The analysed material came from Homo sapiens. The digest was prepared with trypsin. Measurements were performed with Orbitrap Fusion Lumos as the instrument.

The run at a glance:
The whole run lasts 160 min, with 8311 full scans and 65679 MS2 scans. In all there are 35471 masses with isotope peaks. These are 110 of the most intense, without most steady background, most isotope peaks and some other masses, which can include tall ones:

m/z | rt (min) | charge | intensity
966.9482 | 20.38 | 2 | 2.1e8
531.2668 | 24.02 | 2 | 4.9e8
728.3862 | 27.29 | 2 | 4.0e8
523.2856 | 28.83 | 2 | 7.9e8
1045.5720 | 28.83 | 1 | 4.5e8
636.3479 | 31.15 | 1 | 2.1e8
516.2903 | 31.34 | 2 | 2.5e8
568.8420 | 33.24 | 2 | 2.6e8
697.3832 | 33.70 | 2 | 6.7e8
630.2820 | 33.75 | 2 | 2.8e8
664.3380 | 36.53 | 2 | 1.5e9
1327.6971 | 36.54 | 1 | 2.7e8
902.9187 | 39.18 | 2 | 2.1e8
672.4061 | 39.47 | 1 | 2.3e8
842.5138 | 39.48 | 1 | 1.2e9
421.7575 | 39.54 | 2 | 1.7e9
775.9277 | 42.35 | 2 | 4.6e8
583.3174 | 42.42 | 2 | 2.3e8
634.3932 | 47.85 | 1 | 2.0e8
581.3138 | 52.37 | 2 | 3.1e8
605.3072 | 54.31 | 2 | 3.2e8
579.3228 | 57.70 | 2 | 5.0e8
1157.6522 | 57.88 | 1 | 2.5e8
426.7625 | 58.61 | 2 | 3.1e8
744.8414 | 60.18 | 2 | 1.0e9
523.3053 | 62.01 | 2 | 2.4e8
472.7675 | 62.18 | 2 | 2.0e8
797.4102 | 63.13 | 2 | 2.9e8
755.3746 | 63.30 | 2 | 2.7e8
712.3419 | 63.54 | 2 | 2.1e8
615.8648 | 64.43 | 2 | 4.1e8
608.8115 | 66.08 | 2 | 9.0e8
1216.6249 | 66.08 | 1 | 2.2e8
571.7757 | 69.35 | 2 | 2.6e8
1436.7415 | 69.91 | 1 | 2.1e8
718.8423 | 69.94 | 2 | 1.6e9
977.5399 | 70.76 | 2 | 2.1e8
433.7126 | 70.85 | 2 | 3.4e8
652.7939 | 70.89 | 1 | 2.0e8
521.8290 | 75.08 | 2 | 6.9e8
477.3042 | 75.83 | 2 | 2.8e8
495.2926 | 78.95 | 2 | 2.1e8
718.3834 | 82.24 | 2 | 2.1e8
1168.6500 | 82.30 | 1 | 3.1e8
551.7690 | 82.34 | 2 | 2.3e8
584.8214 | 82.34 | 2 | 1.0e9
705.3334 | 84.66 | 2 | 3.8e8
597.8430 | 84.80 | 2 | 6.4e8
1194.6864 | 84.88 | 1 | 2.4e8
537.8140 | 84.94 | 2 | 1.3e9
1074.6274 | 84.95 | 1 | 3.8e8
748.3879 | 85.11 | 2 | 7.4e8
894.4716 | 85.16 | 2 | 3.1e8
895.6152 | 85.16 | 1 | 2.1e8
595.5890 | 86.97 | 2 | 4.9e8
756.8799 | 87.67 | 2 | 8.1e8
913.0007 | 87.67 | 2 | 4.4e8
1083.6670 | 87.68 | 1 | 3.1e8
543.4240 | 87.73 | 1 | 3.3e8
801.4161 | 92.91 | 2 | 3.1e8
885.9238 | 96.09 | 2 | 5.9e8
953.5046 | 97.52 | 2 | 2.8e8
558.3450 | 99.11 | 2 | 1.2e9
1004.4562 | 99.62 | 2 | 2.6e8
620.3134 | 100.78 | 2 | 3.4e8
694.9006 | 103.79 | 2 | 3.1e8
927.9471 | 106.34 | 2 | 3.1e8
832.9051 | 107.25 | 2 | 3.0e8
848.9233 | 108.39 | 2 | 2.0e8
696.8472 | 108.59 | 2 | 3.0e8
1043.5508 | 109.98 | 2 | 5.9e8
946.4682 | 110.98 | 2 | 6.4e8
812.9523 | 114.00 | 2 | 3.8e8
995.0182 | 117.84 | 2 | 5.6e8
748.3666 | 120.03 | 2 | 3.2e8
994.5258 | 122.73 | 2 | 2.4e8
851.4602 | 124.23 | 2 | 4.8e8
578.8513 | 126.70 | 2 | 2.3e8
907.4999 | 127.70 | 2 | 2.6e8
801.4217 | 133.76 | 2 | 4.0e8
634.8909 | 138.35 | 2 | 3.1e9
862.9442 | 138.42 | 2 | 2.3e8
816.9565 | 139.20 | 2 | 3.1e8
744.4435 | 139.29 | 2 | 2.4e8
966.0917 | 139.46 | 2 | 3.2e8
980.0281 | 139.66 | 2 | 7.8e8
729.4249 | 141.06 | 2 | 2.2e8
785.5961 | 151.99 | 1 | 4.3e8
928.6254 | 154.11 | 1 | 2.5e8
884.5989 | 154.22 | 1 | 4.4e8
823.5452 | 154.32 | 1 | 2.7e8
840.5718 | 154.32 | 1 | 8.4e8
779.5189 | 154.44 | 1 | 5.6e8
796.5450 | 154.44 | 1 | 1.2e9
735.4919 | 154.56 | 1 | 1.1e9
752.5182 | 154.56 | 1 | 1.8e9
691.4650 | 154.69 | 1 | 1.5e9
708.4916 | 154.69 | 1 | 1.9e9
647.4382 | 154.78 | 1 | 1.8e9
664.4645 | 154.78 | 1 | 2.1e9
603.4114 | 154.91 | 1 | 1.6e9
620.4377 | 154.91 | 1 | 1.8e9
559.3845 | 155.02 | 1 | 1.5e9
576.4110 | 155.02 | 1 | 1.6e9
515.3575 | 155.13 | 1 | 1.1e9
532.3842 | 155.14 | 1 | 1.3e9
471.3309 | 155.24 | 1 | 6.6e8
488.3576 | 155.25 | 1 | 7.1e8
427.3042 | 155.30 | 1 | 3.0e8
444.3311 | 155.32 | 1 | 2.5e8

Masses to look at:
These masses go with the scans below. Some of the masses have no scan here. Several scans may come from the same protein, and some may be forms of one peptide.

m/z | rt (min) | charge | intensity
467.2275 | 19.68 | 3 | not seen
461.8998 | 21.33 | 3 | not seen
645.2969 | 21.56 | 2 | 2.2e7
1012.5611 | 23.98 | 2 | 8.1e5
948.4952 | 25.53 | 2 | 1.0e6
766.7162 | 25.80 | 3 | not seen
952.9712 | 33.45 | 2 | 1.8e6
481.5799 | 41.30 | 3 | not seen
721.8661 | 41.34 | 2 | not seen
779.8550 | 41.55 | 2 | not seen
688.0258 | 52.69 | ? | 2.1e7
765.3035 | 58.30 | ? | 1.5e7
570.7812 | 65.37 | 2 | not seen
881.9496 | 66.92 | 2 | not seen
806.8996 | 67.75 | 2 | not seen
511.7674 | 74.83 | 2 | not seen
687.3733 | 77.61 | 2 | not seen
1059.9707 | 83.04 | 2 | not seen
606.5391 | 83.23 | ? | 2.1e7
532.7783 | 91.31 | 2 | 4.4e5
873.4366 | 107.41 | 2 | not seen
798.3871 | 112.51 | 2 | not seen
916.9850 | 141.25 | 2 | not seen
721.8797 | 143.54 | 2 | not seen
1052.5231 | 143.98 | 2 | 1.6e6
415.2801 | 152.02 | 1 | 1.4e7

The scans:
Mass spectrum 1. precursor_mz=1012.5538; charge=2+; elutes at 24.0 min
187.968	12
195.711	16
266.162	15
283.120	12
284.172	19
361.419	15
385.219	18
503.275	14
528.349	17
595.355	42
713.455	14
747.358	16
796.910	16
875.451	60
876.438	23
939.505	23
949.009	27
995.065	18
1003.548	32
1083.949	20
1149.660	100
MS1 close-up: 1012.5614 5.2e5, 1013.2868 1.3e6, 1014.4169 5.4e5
Peptide matches:
- KSDLDTSKPLSEKPITHK 0.90
Protein: Solute carrier family 12 member 2 (SLC12A2, P55011)
Interpreted peaks: y2-H2O = 266.162, y2 = 284.172, y3 = 385.219, y5 = 595.355, b7 = 747.358, b8 = 875.451, b17++ = 939.505, prec-H2O++ = 1003.548, y10 = 1149.660

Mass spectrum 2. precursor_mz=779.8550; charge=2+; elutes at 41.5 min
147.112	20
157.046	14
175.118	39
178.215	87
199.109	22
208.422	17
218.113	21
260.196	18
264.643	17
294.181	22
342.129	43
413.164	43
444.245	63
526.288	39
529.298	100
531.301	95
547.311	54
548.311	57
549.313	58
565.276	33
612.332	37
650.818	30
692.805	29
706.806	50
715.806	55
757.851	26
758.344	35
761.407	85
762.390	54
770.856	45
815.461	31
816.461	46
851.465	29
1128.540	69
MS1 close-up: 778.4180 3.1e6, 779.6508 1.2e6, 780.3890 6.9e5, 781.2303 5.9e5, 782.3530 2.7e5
Peptide matches: unknown

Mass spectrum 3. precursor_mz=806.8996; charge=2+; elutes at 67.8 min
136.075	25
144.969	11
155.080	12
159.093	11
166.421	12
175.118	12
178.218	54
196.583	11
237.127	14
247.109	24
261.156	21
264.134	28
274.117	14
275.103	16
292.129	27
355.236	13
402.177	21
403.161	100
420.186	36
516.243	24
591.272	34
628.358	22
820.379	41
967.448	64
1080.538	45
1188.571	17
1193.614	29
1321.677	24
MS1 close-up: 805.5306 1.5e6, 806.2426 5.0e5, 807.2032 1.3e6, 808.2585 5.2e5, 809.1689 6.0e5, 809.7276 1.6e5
Peptide matches:
- QYQLLFTQGSGENK 0.99
Protein: Signal peptide peptidase (HM13, Q8TCT9)
Interpreted peaks: Y immonium = 136.075, y2 = 261.156, a2 = 264.134, b2-H2O = 274.117, b2-NH3 = 275.103, b2 = 292.129, internal QLL = 355.236, b3-H2O = 402.177, b3-NH3 = 403.161, b3 = 420.186, b4-NH3 = 516.243, y6 = 591.272, y8 = 820.379, y9 = 967.448, y10 = 1080.538, y11 = 1193.614, y12 = 1321.677

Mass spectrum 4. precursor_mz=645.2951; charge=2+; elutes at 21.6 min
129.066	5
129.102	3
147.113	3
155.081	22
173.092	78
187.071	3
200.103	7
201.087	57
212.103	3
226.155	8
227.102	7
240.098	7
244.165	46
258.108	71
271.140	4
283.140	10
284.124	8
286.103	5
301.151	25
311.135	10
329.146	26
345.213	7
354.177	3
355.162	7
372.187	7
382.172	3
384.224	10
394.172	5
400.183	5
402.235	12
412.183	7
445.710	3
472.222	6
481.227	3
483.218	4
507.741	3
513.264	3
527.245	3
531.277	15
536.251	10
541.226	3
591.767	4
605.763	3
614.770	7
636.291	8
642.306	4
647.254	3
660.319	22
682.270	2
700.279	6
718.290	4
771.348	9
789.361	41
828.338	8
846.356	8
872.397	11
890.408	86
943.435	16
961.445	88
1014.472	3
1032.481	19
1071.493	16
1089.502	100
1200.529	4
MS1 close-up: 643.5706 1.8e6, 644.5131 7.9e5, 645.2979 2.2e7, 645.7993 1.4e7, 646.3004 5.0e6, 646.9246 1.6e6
Peptide matches:
- AEGAATEEEGTPK 0.99
Protein: Brain acid soluble protein 1 (BASP1, P80723)
Interpreted peaks: internal GA = 129.066, y1-H2O = 129.102, y1 = 147.113, a2 = 173.092, internal EG = 187.071, internal GAA = 200.103, b2 = 201.087, y2-H2O = 226.155, b3-H2O = 240.098, y2 = 244.165, b3 = 258.108, a4 = 301.151, b4-H2O = 311.135, b4 = 329.146, y3 = 345.213, a5 = 372.187, b5-H2O = 382.172, y4-H2O = 384.224, b5 = 400.183, y4 = 402.235, y8++ = 445.710, y9-H2O++ = 472.222, y9++ = 481.227, b6-H2O = 483.218, y10-H2O++ = 507.741, y5-H2O = 513.264, y5 = 531.277, y11-H2O++ = 536.251, prec-H2O++ = 636.291, y6-H2O = 642.306, y6 = 660.319, y7-H2O = 771.348, y7 = 789.361, y8-H2O = 872.397, y8 = 890.408, y9-H2O = 943.435, y9 = 961.445, y10-H2O = 1014.472, y10 = 1032.481, y11-H2O = 1071.493, y11 = 1089.502, y12-H2O = 1200.529

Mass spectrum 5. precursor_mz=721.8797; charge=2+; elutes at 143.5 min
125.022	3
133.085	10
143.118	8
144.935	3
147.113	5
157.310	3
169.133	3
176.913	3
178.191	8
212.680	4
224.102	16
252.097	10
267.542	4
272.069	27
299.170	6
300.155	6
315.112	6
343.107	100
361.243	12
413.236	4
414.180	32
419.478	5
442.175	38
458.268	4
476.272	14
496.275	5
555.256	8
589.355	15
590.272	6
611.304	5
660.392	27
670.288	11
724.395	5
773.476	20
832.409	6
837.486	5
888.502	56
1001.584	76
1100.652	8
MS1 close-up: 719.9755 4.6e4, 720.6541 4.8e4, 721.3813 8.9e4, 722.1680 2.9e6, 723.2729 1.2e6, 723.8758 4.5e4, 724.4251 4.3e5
Peptide matches:
- (pyro)-QC(cam)AVLDLALDTIK 0.99
Protein: Protein unc-13 homolog B (UNC13B, O14795)
Interpreted peaks: y1 = 147.113, b2 = 272.069, internal DLA = 300.155, a3 = 315.112, b3 = 343.107, y3 = 361.243, internal LDLA = 413.236, a4 = 414.180, b4 = 442.175, y4 = 476.272, b5 = 555.256, y5 = 589.355, y6 = 660.392, b6 = 670.288, y7 = 773.476, y8 = 888.502, y9 = 1001.584, y10 = 1100.652

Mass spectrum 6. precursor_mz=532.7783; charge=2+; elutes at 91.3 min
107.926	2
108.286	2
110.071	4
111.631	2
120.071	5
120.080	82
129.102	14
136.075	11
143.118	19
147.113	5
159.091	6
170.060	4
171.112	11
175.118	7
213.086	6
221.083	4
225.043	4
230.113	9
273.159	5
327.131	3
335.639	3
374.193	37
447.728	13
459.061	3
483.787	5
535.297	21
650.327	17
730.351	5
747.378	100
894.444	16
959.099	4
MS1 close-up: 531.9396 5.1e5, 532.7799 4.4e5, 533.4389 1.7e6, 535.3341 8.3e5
Peptide matches:
- GLFPDNFVR 0.99
Protein: SH3 domain-containing kinase-binding protein 1 (SH3KBP1, Q96B97)
Interpreted peaks: F immonium = 120.080, a2 = 143.118, b2 = 171.112, y1 = 175.118, internal PD = 213.086, internal PDN = 327.131, y6++ = 374.193, y7++ = 447.728, y4 = 535.297, y5 = 650.327, y6-NH3 = 730.351, y6 = 747.378, y7 = 894.444

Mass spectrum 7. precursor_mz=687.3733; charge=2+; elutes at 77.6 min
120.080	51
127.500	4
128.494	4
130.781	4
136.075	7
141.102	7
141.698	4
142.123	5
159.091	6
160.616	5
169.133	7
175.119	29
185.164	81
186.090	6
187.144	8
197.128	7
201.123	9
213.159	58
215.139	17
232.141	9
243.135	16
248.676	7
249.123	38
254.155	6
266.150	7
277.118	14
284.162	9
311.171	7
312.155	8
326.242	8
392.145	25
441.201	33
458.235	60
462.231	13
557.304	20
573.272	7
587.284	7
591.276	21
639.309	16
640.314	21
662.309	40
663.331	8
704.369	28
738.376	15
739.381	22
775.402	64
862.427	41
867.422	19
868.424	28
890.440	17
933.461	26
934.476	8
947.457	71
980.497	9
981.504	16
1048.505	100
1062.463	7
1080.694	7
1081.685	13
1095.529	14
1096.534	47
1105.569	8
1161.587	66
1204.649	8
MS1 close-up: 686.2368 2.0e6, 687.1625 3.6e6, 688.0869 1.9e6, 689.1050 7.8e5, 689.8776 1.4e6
Peptide matches:
- VIITGDAFVPGER 0.99
Protein: Lysocardiolipin acyltransferase 1 (LCLAT1, Q6UWP7)
Interpreted peaks: F immonium = 120.080, internal VP-CO = 169.133, y1 = 175.119, a2 = 185.164, internal IT-CO = 187.144, internal VP = 197.128, b2 = 213.159, internal IT = 215.139, b3 = 326.242, y4 = 458.235, y5 = 557.304, y6 = 704.369, y7 = 775.402, y8 = 890.440, y9 = 947.457, y10 = 1048.505, y11 = 1161.587
Looks chimeric with: FEDLEVSTFER [z=2] - b2 = 277.118, b3 = 392.145, y5 = 639.309, y6 = 738.376, y7 = 867.422, y8 = 980.497, y9 = 1095.529

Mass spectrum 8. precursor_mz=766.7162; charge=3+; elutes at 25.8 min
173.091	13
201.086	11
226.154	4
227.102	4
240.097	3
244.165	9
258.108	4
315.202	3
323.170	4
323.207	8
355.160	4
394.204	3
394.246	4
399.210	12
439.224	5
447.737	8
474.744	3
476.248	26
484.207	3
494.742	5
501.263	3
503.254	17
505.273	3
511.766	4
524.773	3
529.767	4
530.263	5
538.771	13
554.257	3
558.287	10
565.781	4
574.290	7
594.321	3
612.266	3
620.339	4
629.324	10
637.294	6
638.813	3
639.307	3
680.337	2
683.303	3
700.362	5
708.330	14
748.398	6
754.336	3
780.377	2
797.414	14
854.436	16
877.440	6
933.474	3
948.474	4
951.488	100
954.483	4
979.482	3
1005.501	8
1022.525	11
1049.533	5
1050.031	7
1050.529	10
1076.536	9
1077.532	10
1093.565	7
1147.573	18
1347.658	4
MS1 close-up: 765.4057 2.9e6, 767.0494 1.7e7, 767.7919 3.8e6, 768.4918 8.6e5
Peptide matches:
- AEPPKAPEQEQAAPGPAAGGEAPK 0.99
Protein: Brain acid soluble protein 1 (BASP1, P80723)
Interpreted peaks: a2 = 173.091, b2 = 201.086, y2-H2O = 226.154, internal EP = 227.102, internal EQ-H2O = 240.097, y2 = 244.165, internal EQ = 258.108, y3 = 315.202, internal APGP = 323.170, internal PPK = 323.207, internal PEQ = 355.160, internal PPKA = 394.246, y9++ = 399.210, b9++ = 474.744, y11++ = 476.248, internal PEQE = 484.207, y5 = 501.263, y12-NH3++ = 503.254, b5-H2O = 505.273, y12++ = 511.766, b10-H2O++ = 530.263, y13-NH3++ = 538.771, y6 = 558.287, b6 = 594.321, internal PEQEQ = 612.266, internal PPKAPE = 620.339, y7 = 629.324, b12++ = 638.813, internal PEQEQA = 683.303, y8 = 700.362, y9-NH3 = 780.377, y9 = 797.414, y10 = 854.436, y11-H2O = 933.474, b9 = 948.474, y11 = 951.488, y12-NH3 = 1005.501, y12 = 1022.525, y22++ = 1049.533, y22++ M+1 = 1050.031, y22++ M+2 = 1050.529, b10 = 1077.532, y13 = 1093.565, b13 = 1347.658

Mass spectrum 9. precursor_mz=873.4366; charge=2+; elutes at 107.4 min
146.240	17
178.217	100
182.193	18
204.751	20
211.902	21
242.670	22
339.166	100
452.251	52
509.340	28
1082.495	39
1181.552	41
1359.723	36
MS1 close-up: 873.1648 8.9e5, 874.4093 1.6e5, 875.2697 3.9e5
Peptide matches:
- (pyro)-QVQLLVSNQDVDNYK 0.90
Protein: Inositol 1,4,5-trisphosphate-gated calcium channel ITPR2 (ITPR2, Q14571)
Interpreted peaks: b3 = 339.166, b4 = 452.251, y9 = 1082.495, y10 = 1181.552

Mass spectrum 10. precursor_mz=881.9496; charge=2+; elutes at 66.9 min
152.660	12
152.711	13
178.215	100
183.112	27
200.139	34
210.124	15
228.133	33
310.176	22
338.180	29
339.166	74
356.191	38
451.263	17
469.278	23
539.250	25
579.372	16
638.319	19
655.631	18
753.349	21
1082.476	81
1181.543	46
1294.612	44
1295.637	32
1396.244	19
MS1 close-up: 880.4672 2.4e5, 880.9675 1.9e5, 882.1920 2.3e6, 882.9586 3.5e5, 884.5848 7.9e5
Relative to scan 9, the neutral mass is about 17.03 Da heavier. Shared peaks include that scan's y9 and y10. Moved by the same mass: scan 9's b3 to 356.191, b4 to 469.278.
Peptide matches:
- QVQLLVSNQDVDNYK 0.99
Protein: Inositol 1,4,5-trisphosphate-gated calcium channel ITPR2 (ITPR2, Q14571)
Interpreted peaks: a2 = 200.139, b2-H2O = 210.124, b2 = 228.133, y2 = 310.176, b3-H2O = 338.180, b3-NH3 = 339.166, b3 = 356.191, b4-H2O = 451.263, b4 = 469.278, y4 = 539.250, y5 = 638.319, y6 = 753.349, y9 = 1082.476, y10 = 1181.543, y11 = 1294.612

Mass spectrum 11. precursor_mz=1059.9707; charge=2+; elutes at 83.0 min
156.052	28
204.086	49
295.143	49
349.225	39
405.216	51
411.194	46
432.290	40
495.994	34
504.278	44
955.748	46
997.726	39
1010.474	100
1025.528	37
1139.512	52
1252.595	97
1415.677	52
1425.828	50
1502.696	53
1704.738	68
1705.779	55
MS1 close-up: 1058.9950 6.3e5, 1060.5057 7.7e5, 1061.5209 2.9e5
Peptide matches:
- NSNVDSSYLESLYQSC(cam)PR 0.90
Protein: Zinc finger CCCH-type antiviral protein 1 (ZC3HAV1, Q7Z2W4)
Interpreted peaks: internal LYQ = 405.216, y8 = 1010.474, y9 = 1139.512, y10 = 1252.595, y11 = 1415.677, y12 = 1502.696, y14 = 1704.738

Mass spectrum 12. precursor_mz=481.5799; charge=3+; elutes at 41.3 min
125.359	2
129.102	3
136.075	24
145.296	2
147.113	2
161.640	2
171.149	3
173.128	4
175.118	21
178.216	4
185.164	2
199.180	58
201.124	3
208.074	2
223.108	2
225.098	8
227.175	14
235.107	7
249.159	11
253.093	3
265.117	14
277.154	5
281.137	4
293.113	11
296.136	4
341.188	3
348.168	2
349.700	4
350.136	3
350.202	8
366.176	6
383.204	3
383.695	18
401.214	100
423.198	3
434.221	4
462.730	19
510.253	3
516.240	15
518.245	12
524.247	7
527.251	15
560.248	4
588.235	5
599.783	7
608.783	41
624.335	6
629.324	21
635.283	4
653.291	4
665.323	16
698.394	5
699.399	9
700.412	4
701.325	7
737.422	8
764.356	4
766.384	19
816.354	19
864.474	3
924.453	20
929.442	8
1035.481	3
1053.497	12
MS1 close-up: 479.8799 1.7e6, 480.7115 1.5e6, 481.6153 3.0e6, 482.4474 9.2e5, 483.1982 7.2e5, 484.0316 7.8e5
Peptide matches:
- ILYEGTHLDPER 0.99
Protein: Cytochrome c oxidase assembly protein COX20, mitochondrial (COX20, Q5RI15)
Interpreted peaks: Y immonium = 136.075, y1 = 175.118, a2 = 199.180, b2 = 227.175, internal LY-CO = 249.159, internal YE-CO = 265.117, internal LY = 277.154, internal YE = 293.113, internal GTH = 296.136, internal YEG = 350.136, internal HLD = 366.176, y3-H2O = 383.204, y6++ = 383.695, y3 = 401.214, y7++ = 434.221, y8++ = 462.730, y4 = 516.240, y9-H2O++ = 518.245, y9++ = 527.251, y10-H2O++ = 599.783, y10++ = 608.783, y5 = 629.324, y11++ = 665.323, y6 = 766.384, y8 = 924.453, y9-H2O = 1035.481, y9 = 1053.497

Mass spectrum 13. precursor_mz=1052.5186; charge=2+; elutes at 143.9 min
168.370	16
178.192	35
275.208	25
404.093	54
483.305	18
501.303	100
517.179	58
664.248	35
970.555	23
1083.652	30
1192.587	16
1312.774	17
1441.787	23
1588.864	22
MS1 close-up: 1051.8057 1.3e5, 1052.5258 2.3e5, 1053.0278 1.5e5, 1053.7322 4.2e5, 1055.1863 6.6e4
Peptide matches:
- C(pyrocam)EMLFEDLLLNEIPEKK 0.40
- another sequence or form 0.60
Protein: Protein odr-4 homolog (ODR4, Q5SWX8), if the peptide is right
Interpreted peaks: y2 = 275.208, b3 = 404.093, y4 = 501.303, b4 = 517.179, b5 = 664.248, y8 = 970.555, y9 = 1083.652

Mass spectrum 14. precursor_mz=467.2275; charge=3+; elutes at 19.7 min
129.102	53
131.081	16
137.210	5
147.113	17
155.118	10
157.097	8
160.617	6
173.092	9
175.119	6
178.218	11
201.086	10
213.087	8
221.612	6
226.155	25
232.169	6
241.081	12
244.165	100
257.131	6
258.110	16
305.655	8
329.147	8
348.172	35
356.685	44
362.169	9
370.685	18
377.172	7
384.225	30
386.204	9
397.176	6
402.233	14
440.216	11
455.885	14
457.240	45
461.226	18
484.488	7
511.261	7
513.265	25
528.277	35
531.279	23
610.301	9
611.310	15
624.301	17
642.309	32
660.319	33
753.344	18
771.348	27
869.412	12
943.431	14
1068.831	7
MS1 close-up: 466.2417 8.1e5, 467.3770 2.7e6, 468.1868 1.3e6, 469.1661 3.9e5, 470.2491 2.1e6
Against scan 4, this peptide measures about 110.09 Da heavier. The peaks in common include that scan's y1, y2, y4, y5 and y6.
Peptide matches:
- KAEGAATE(-h2o)EEGTPK 0.55
- KAEGAATEE(-h2o)EGTPK 0.20
- KAEGAAT(-h2o)EEEGTPK 0.10
The fragments leave the site open.
Protein: Brain acid soluble protein 1 (BASP1, P80723)
Interpreted peaks for the first candidate: y1-H2O = 129.102, y1 = 147.113, internal AT = 173.092, internal AE = 201.086, internal TE(-h2o) = 213.087, y2-H2O = 226.155, internal E(-h2o)E = 241.081, y2 = 244.165, internal AEG = 258.110, internal AEGA = 329.147, b8-NH3++ = 362.169, b8++ = 370.685, y7-H2O++ = 377.172, y4-H2O = 384.225, b4 = 386.204, y4 = 402.233, b5-NH3 = 440.216, b5 = 457.240, prec-H2O+++ = 461.226, y5-H2O = 513.265, b6 = 528.277, y5 = 531.279, b7-H2O = 611.310, y6-H2O = 642.309, y6 = 660.319, y7-H2O = 753.344, y7 = 771.348, y9 = 943.431

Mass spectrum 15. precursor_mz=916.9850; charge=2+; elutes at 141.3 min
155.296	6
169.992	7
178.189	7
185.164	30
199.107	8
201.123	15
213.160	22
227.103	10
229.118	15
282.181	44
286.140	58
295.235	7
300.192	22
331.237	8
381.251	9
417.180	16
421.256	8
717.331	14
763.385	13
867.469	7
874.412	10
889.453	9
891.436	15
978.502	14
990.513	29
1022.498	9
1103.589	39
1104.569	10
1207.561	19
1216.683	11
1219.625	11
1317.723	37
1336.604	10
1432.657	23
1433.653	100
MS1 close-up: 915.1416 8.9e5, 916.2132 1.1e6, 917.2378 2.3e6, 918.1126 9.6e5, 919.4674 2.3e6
Peptide matches:
- DLGMVTILVQDTDTALK 0.99
Protein: Bifunctional epoxide hydrolase 2 (EPHX2, P34913)
Interpreted peaks: a2 = 201.123, b2 = 229.118, b3 = 286.140, y3 = 331.237, b4 = 417.180, y7 = 763.385, y8-NH3 = 874.412, y8 = 891.436, y9 = 990.513, y10 = 1103.589, y11 = 1216.683, y12 = 1317.723

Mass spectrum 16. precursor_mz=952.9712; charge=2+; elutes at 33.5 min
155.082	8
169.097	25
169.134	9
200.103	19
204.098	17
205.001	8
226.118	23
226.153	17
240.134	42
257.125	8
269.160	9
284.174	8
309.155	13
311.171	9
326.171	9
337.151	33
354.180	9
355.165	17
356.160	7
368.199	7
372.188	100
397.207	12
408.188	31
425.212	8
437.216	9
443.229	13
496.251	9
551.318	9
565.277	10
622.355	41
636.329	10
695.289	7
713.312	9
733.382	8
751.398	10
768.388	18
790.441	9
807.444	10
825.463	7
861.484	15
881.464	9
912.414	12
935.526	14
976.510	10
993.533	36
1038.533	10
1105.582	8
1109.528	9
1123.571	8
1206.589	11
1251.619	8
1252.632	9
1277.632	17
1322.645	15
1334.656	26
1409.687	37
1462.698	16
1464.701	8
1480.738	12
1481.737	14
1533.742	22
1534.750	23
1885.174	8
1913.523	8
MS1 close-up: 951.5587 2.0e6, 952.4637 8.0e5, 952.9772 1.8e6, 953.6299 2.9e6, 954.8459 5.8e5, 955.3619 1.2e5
Peptide matches:
- AQGPAASAEEPKPVEAPAAN 0.99
Protein: Brain acid soluble protein 1 (BASP1, P80723)
Interpreted peaks: internal GP = 155.082, internal PA = 169.097, b2 = 200.103, y2 = 204.098, internal GPA = 226.118, internal PK = 226.153, internal PAA = 240.134, b3 = 257.125, internal APAA = 311.171, internal PVE = 326.171, b4-NH3 = 337.151, b4 = 354.180, y4-NH3 = 355.165, y4 = 372.188, internal PVEA = 397.207, b5-NH3 = 408.188, b5 = 425.212, y5 = 443.229, b6 = 496.251, internal PKPVE = 551.318, b7-H2O = 565.277, internal PKPVEA = 622.355, y8 = 768.388, b10 = 912.414, y10-NH3 = 976.510, y10 = 993.533, y12 = 1251.619, y12 M+1 = 1252.632, y13 = 1322.645, y14 = 1409.687, b15 = 1462.698, y15 = 1480.738, y15 M+1 = 1481.737, b16 = 1533.742, y16-NH3 = 1534.750

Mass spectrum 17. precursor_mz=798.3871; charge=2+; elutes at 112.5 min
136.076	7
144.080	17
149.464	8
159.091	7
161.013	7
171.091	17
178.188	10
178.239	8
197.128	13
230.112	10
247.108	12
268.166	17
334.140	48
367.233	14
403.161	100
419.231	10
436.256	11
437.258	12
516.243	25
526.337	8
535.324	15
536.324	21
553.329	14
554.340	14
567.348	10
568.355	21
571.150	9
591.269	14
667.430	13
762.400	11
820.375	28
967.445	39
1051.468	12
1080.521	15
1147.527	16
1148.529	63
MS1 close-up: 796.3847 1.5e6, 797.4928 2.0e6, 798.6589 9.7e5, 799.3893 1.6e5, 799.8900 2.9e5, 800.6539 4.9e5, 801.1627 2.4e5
Relative to scan 3, the neutral mass is about 17.02 Da lighter. Recurring here: that scan's y6, y8, y9 and y10. Moved by the same mass: scan 3's b3 to 403.161.
Peptide matches:
- (pyro)-QYQLLFTQGSGENK 0.90
Protein: Signal peptide peptidase (HM13, Q8TCT9)
Interpreted peaks: Y immonium = 136.076, a2 = 247.108, b3 = 403.161, b4 = 516.243, y6 = 591.269, y8 = 820.375, y9 = 967.445, y10 = 1080.521

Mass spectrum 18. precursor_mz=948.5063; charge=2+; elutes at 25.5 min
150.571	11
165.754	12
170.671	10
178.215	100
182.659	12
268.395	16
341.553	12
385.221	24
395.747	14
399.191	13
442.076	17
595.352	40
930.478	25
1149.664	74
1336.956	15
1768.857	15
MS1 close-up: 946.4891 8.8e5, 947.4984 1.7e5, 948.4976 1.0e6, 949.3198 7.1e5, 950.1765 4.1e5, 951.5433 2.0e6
Against scan 1, the neutral mass is about 128.10 Da lighter. The peaks in common include that scan's y3, y5 and y10.
Peptide matches:
- SDLDTSKPLSEKPITHK 0.60
- another sequence or form 0.40
Protein: Solute carrier family 12 member 2 (SLC12A2, P55011), if the peptide is right
Interpreted peaks: y3 = 385.221, y5 = 595.352, y10 = 1149.664

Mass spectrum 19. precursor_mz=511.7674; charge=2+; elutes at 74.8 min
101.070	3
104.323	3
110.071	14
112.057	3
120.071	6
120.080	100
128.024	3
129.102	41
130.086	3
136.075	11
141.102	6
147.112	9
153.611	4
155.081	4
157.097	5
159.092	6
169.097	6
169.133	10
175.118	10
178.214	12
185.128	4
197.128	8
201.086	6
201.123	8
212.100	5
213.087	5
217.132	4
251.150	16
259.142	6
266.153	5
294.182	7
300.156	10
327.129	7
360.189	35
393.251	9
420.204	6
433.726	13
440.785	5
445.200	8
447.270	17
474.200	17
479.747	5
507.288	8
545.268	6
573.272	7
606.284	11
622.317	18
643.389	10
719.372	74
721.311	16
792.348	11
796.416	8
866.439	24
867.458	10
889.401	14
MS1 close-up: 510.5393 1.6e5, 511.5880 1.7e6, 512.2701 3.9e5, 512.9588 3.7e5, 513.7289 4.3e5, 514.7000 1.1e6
Peptide matches:
- GVFPDNFVK 0.99
Protein: SH3 domain-containing kinase-binding protein 1 (SH3KBP1, Q96B97)
Interpreted peaks: F immonium = 120.080, a2 = 129.102, y1-NH3 = 130.086, y1 = 147.112, b2 = 157.097, internal PD = 213.087, internal PDN = 327.129, y6++ = 360.189, y3 = 393.251, y7++ = 433.726, internal FPDN = 474.200, y4 = 507.288, y5 = 622.317, y6 = 719.372, y7 = 866.439
Looks chimeric with: LHPVPVPADWMNR [z=3] - y1 = 175.118, b2 = 251.150, y3 = 420.204, b4 = 447.270, y4 = 606.284, b6 = 643.389, y5 = 721.311, y6 = 792.348, y7 = 889.401

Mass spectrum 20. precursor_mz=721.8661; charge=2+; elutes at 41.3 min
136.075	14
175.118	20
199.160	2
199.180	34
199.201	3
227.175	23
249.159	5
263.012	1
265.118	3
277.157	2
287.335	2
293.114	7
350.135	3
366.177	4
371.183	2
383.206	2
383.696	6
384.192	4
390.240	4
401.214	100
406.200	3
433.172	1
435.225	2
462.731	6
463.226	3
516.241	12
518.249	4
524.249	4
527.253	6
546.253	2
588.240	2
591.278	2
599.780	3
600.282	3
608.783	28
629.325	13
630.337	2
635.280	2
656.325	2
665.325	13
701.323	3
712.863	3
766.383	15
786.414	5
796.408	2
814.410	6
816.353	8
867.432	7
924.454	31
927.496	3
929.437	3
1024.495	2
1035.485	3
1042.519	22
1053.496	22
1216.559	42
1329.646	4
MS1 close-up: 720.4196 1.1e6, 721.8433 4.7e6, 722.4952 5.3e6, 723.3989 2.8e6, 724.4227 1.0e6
Same neutral mass as scan 12, in a different charge state and at about the same time. The peaks in common include that scan's y6, y6++, y8, y8++, y9, y9++, y10++ and y11++.
Peptide matches:
- ILYEGTHLDPER 0.99
Protein: Cytochrome c oxidase assembly protein COX20, mitochondrial (COX20, Q5RI15)
Interpreted peaks: Y immonium = 136.075, y1 = 175.118, a2 = 199.180, b2 = 227.175, internal LY-CO = 249.159, internal YE-CO = 265.118, internal LY = 277.157, internal YE = 293.114, internal YEG = 350.135, internal HLD = 366.177, y3-H2O = 383.206, y6++ = 383.696, y3-NH3 = 384.192, b3 = 390.240, y3 = 401.214, internal LYE = 406.200, y8++ = 462.731, y4 = 516.241, y9-H2O++ = 518.249, y9++ = 527.253, y10-H2O++ = 599.780, y10-H2O++ M+1 = 600.282, y10++ = 608.783, y5 = 629.325, y11-H2O++ = 656.325, y11++ = 665.325, prec-H2O++ = 712.863, y6 = 766.383, a7 = 786.414, b7 = 814.410, y7 = 867.432, y8 = 924.454, b8 = 927.496, y9-H2O = 1035.485, b9 = 1042.519, y9 = 1053.496, y10 = 1216.559, y11 = 1329.646

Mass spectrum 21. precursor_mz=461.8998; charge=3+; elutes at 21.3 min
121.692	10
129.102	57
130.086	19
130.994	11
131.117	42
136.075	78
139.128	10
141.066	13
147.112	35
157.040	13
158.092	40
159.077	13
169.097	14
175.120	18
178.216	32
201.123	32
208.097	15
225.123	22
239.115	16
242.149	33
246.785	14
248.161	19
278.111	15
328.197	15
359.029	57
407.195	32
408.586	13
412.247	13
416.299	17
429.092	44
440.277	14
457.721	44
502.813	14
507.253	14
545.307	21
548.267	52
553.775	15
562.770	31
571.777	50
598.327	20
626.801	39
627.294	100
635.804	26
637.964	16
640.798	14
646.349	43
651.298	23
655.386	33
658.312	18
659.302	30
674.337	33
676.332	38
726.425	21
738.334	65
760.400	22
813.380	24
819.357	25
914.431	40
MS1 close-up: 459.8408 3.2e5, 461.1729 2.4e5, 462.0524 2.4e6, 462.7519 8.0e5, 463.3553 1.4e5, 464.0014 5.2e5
Peptide matches:
- LQEVTHQGENTK 0.99
Protein: Vacuolar protein sorting-associated protein 8 homolog (VPS8, Q8N3P4)
Interpreted peaks: y1-H2O = 129.102, y1-NH3 = 130.086, y1 = 147.112, internal VT = 201.123, b2-NH3 = 225.123, internal TH = 239.115, b2 = 242.149, y2 = 248.161, y7++ = 407.195, y8++ = 457.721, y9++ = 507.253, y5 = 548.267, y10-H2O++ = 562.770, y10++ = 571.777, y11-H2O++ = 626.801, y11-NH3++ = 627.294, y11++ = 635.804, y6-H2O = 658.312, y6-NH3 = 659.302, y6 = 676.332, y7 = 813.380, y8 = 914.431

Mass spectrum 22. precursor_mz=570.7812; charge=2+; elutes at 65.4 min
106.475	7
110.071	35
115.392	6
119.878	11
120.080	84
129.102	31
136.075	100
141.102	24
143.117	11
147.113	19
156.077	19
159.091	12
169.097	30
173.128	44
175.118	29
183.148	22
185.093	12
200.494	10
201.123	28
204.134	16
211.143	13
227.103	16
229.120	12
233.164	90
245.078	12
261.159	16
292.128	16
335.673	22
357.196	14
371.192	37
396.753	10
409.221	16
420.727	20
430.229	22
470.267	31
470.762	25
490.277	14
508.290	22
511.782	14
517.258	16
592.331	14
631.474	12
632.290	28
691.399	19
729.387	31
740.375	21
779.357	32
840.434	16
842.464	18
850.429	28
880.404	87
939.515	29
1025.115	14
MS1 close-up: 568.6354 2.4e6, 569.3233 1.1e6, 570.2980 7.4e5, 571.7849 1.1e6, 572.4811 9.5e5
Peptide matches:
- FLTFDSPEGK 0.99
Protein: Threonine--tRNA ligase, mitochondrial (TARS2, Q9BW92)
Interpreted peaks: F immonium = 120.080, y1-H2O = 129.102, y1 = 147.113, y2 = 204.134, a2 = 233.164, b2 = 261.159, y4 = 430.229, y5 = 517.258, y6 = 632.290, y7 = 779.357, y8 = 880.404

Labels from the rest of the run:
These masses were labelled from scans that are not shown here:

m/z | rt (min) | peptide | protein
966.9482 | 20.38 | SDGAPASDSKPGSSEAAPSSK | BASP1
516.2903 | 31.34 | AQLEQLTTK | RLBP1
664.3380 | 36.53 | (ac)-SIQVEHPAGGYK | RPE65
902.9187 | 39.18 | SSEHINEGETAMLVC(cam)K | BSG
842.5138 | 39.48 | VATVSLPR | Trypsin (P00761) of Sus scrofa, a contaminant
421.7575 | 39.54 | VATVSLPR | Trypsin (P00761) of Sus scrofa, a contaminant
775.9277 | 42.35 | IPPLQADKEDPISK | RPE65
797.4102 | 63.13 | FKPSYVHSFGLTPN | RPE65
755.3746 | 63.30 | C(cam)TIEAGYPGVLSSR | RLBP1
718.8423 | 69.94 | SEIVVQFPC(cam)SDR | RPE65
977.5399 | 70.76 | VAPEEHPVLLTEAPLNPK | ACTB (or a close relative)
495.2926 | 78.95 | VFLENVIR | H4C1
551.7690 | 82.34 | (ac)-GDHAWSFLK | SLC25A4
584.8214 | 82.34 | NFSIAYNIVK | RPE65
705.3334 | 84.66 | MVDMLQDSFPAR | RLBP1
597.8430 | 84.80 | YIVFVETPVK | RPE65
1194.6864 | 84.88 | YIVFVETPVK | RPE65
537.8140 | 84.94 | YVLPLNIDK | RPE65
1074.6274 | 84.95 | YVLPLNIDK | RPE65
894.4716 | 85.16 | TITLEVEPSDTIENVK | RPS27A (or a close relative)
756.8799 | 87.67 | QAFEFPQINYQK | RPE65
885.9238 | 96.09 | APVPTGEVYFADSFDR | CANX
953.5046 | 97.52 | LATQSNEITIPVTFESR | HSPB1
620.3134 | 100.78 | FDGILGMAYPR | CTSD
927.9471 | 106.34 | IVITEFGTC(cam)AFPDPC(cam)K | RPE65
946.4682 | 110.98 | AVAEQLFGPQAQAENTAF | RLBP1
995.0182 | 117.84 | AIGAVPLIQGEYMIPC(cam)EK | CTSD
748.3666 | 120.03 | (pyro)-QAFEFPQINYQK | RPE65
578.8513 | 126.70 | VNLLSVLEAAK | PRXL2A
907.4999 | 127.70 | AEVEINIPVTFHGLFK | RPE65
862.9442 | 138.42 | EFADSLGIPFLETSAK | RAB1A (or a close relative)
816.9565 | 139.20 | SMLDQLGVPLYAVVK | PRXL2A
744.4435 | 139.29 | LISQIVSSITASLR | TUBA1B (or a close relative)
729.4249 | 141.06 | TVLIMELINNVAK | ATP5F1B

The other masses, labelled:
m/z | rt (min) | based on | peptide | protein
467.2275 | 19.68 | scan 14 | KAEGAATE(-h2o)EEGTPK (site uncertain) | BASP1
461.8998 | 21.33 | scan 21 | LQEVTHQGENTK | VPS8
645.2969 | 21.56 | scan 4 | AEGAATEEEGTPK | BASP1
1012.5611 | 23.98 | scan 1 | KSDLDTSKPLSEKPITHK | SLC12A2
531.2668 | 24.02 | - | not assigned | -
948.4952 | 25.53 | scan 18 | SDLDTSKPLSEKPITHK (uncertain) | SLC12A2, if the peptide is right
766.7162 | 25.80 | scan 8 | AEPPKAPEQEQAAPGPAAGGEAPK | BASP1
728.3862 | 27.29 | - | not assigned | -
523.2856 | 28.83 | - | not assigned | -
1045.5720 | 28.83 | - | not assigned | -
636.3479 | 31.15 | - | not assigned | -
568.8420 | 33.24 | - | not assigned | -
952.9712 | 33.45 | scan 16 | AQGPAASAEEPKPVEAPAAN | BASP1
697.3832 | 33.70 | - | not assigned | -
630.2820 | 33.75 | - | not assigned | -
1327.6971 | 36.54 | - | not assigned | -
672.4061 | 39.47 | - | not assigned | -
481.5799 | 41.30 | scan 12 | ILYEGTHLDPER | COX20
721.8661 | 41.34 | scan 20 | ILYEGTHLDPER | COX20
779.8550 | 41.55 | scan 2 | not assigned | -
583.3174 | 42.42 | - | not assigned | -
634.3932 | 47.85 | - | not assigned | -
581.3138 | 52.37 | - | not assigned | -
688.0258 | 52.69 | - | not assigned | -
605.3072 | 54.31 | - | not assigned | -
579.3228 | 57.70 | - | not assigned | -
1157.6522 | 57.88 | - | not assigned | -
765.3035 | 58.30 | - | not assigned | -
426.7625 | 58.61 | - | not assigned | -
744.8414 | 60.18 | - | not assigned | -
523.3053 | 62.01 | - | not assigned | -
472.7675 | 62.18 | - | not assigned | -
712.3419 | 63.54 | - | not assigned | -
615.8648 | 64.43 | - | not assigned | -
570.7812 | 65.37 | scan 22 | FLTFDSPEGK | TARS2
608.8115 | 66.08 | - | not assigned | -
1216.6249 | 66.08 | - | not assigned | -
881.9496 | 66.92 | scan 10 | QVQLLVSNQDVDNYK | ITPR2
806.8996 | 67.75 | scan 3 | QYQLLFTQGSGENK | HM13
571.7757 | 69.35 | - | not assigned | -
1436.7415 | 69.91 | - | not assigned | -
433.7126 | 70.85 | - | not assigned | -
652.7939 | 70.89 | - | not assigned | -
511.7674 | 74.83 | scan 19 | GVFPDNFVK | SH3KBP1
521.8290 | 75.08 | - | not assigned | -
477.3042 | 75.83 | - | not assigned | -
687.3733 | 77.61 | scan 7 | VIITGDAFVPGER | LCLAT1
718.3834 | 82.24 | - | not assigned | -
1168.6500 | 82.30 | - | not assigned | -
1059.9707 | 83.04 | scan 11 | NSNVDSSYLESLYQSC(cam)PR | ZC3HAV1
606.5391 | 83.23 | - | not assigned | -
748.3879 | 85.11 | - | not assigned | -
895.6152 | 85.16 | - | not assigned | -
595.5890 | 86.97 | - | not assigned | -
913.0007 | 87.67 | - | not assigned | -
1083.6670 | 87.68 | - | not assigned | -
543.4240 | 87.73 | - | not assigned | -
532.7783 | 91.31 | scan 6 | GLFPDNFVR | SH3KBP1
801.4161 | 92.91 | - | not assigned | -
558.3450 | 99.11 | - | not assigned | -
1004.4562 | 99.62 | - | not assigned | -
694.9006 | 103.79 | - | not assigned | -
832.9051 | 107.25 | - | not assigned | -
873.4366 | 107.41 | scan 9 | (pyro)-QVQLLVSNQDVDNYK | ITPR2
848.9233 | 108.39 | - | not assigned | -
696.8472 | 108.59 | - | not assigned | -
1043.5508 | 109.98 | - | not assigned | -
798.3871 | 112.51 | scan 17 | (pyro)-QYQLLFTQGSGENK | HM13
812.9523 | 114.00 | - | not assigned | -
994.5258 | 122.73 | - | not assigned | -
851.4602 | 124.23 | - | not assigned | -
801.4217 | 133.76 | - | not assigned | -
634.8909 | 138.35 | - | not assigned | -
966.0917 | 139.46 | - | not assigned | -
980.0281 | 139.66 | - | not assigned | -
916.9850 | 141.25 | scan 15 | DLGMVTILVQDTDTALK | EPHX2
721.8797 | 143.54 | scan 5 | (pyro)-QC(cam)AVLDLALDTIK | UNC13B
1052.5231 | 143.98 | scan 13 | C(pyrocam)EMLFEDLLLNEIPEKK (only a guess) | ODR4, if the peptide is right
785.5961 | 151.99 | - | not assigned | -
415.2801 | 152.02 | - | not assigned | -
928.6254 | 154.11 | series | likely an ethoxylated polymer, in a series 44.026 Da apart in neutral mass | -
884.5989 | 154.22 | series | likely an ethoxylated polymer, in a series 44.026 Da apart in neutral mass | -
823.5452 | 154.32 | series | likely an ethoxylated polymer, in a series 44.026 Da apart in neutral mass | -
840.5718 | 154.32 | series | likely an ethoxylated polymer, in a series 44.026 Da apart in neutral mass | -
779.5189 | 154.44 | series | likely an ethoxylated polymer, in a series 44.026 Da apart in neutral mass | -
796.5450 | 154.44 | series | likely an ethoxylated polymer, in a series 44.026 Da apart in neutral mass | -
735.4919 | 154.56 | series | likely an ethoxylated polymer, in a series 44.026 Da apart in neutral mass | -
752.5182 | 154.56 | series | likely an ethoxylated polymer, in a series 44.026 Da apart in neutral mass | -
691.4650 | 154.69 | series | likely an ethoxylated polymer, in a series 44.026 Da apart in neutral mass | -
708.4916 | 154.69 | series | likely an ethoxylated polymer, in a series 44.026 Da apart in neutral mass | -
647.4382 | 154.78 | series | likely an ethoxylated polymer, in a series 44.026 Da apart in neutral mass | -
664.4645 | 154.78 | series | likely an ethoxylated polymer, in a series 44.026 Da apart in neutral mass | -
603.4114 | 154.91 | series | likely an ethoxylated polymer, in a series 44.026 Da apart in neutral mass | -
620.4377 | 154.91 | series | likely an ethoxylated polymer, in a series 44.026 Da apart in neutral mass | -
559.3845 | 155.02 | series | likely an ethoxylated polymer, in a series 44.026 Da apart in neutral mass | -
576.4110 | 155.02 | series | likely an ethoxylated polymer, in a series 44.026 Da apart in neutral mass | -
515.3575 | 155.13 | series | likely an ethoxylated polymer, in a series 44.026 Da apart in neutral mass | -
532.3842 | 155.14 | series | likely an ethoxylated polymer, in a series 44.026 Da apart in neutral mass | -
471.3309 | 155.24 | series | likely an ethoxylated polymer, in a series 44.026 Da apart in neutral mass | -
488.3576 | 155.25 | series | likely an ethoxylated polymer, in a series 44.026 Da apart in neutral mass | -
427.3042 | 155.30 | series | likely an ethoxylated polymer, in a series 44.026 Da apart in neutral mass | -
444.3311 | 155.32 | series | likely an ethoxylated polymer, in a series 44.026 Da apart in neutral mass | -

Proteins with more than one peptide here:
- Scans 4, 8, 14 and 16: 4 peptides of Brain acid soluble protein 1 (BASP1, P80723). These scans cover residues 25-38, 98-121 and 199-218 of its 227 residues.
- Scans 6 and 19: 2 peptides of SH3 domain-containing kinase-binding protein 1 (SH3KBP1, Q96B97). These scans cover residues 46-54 and 316-324 of its 665 residues.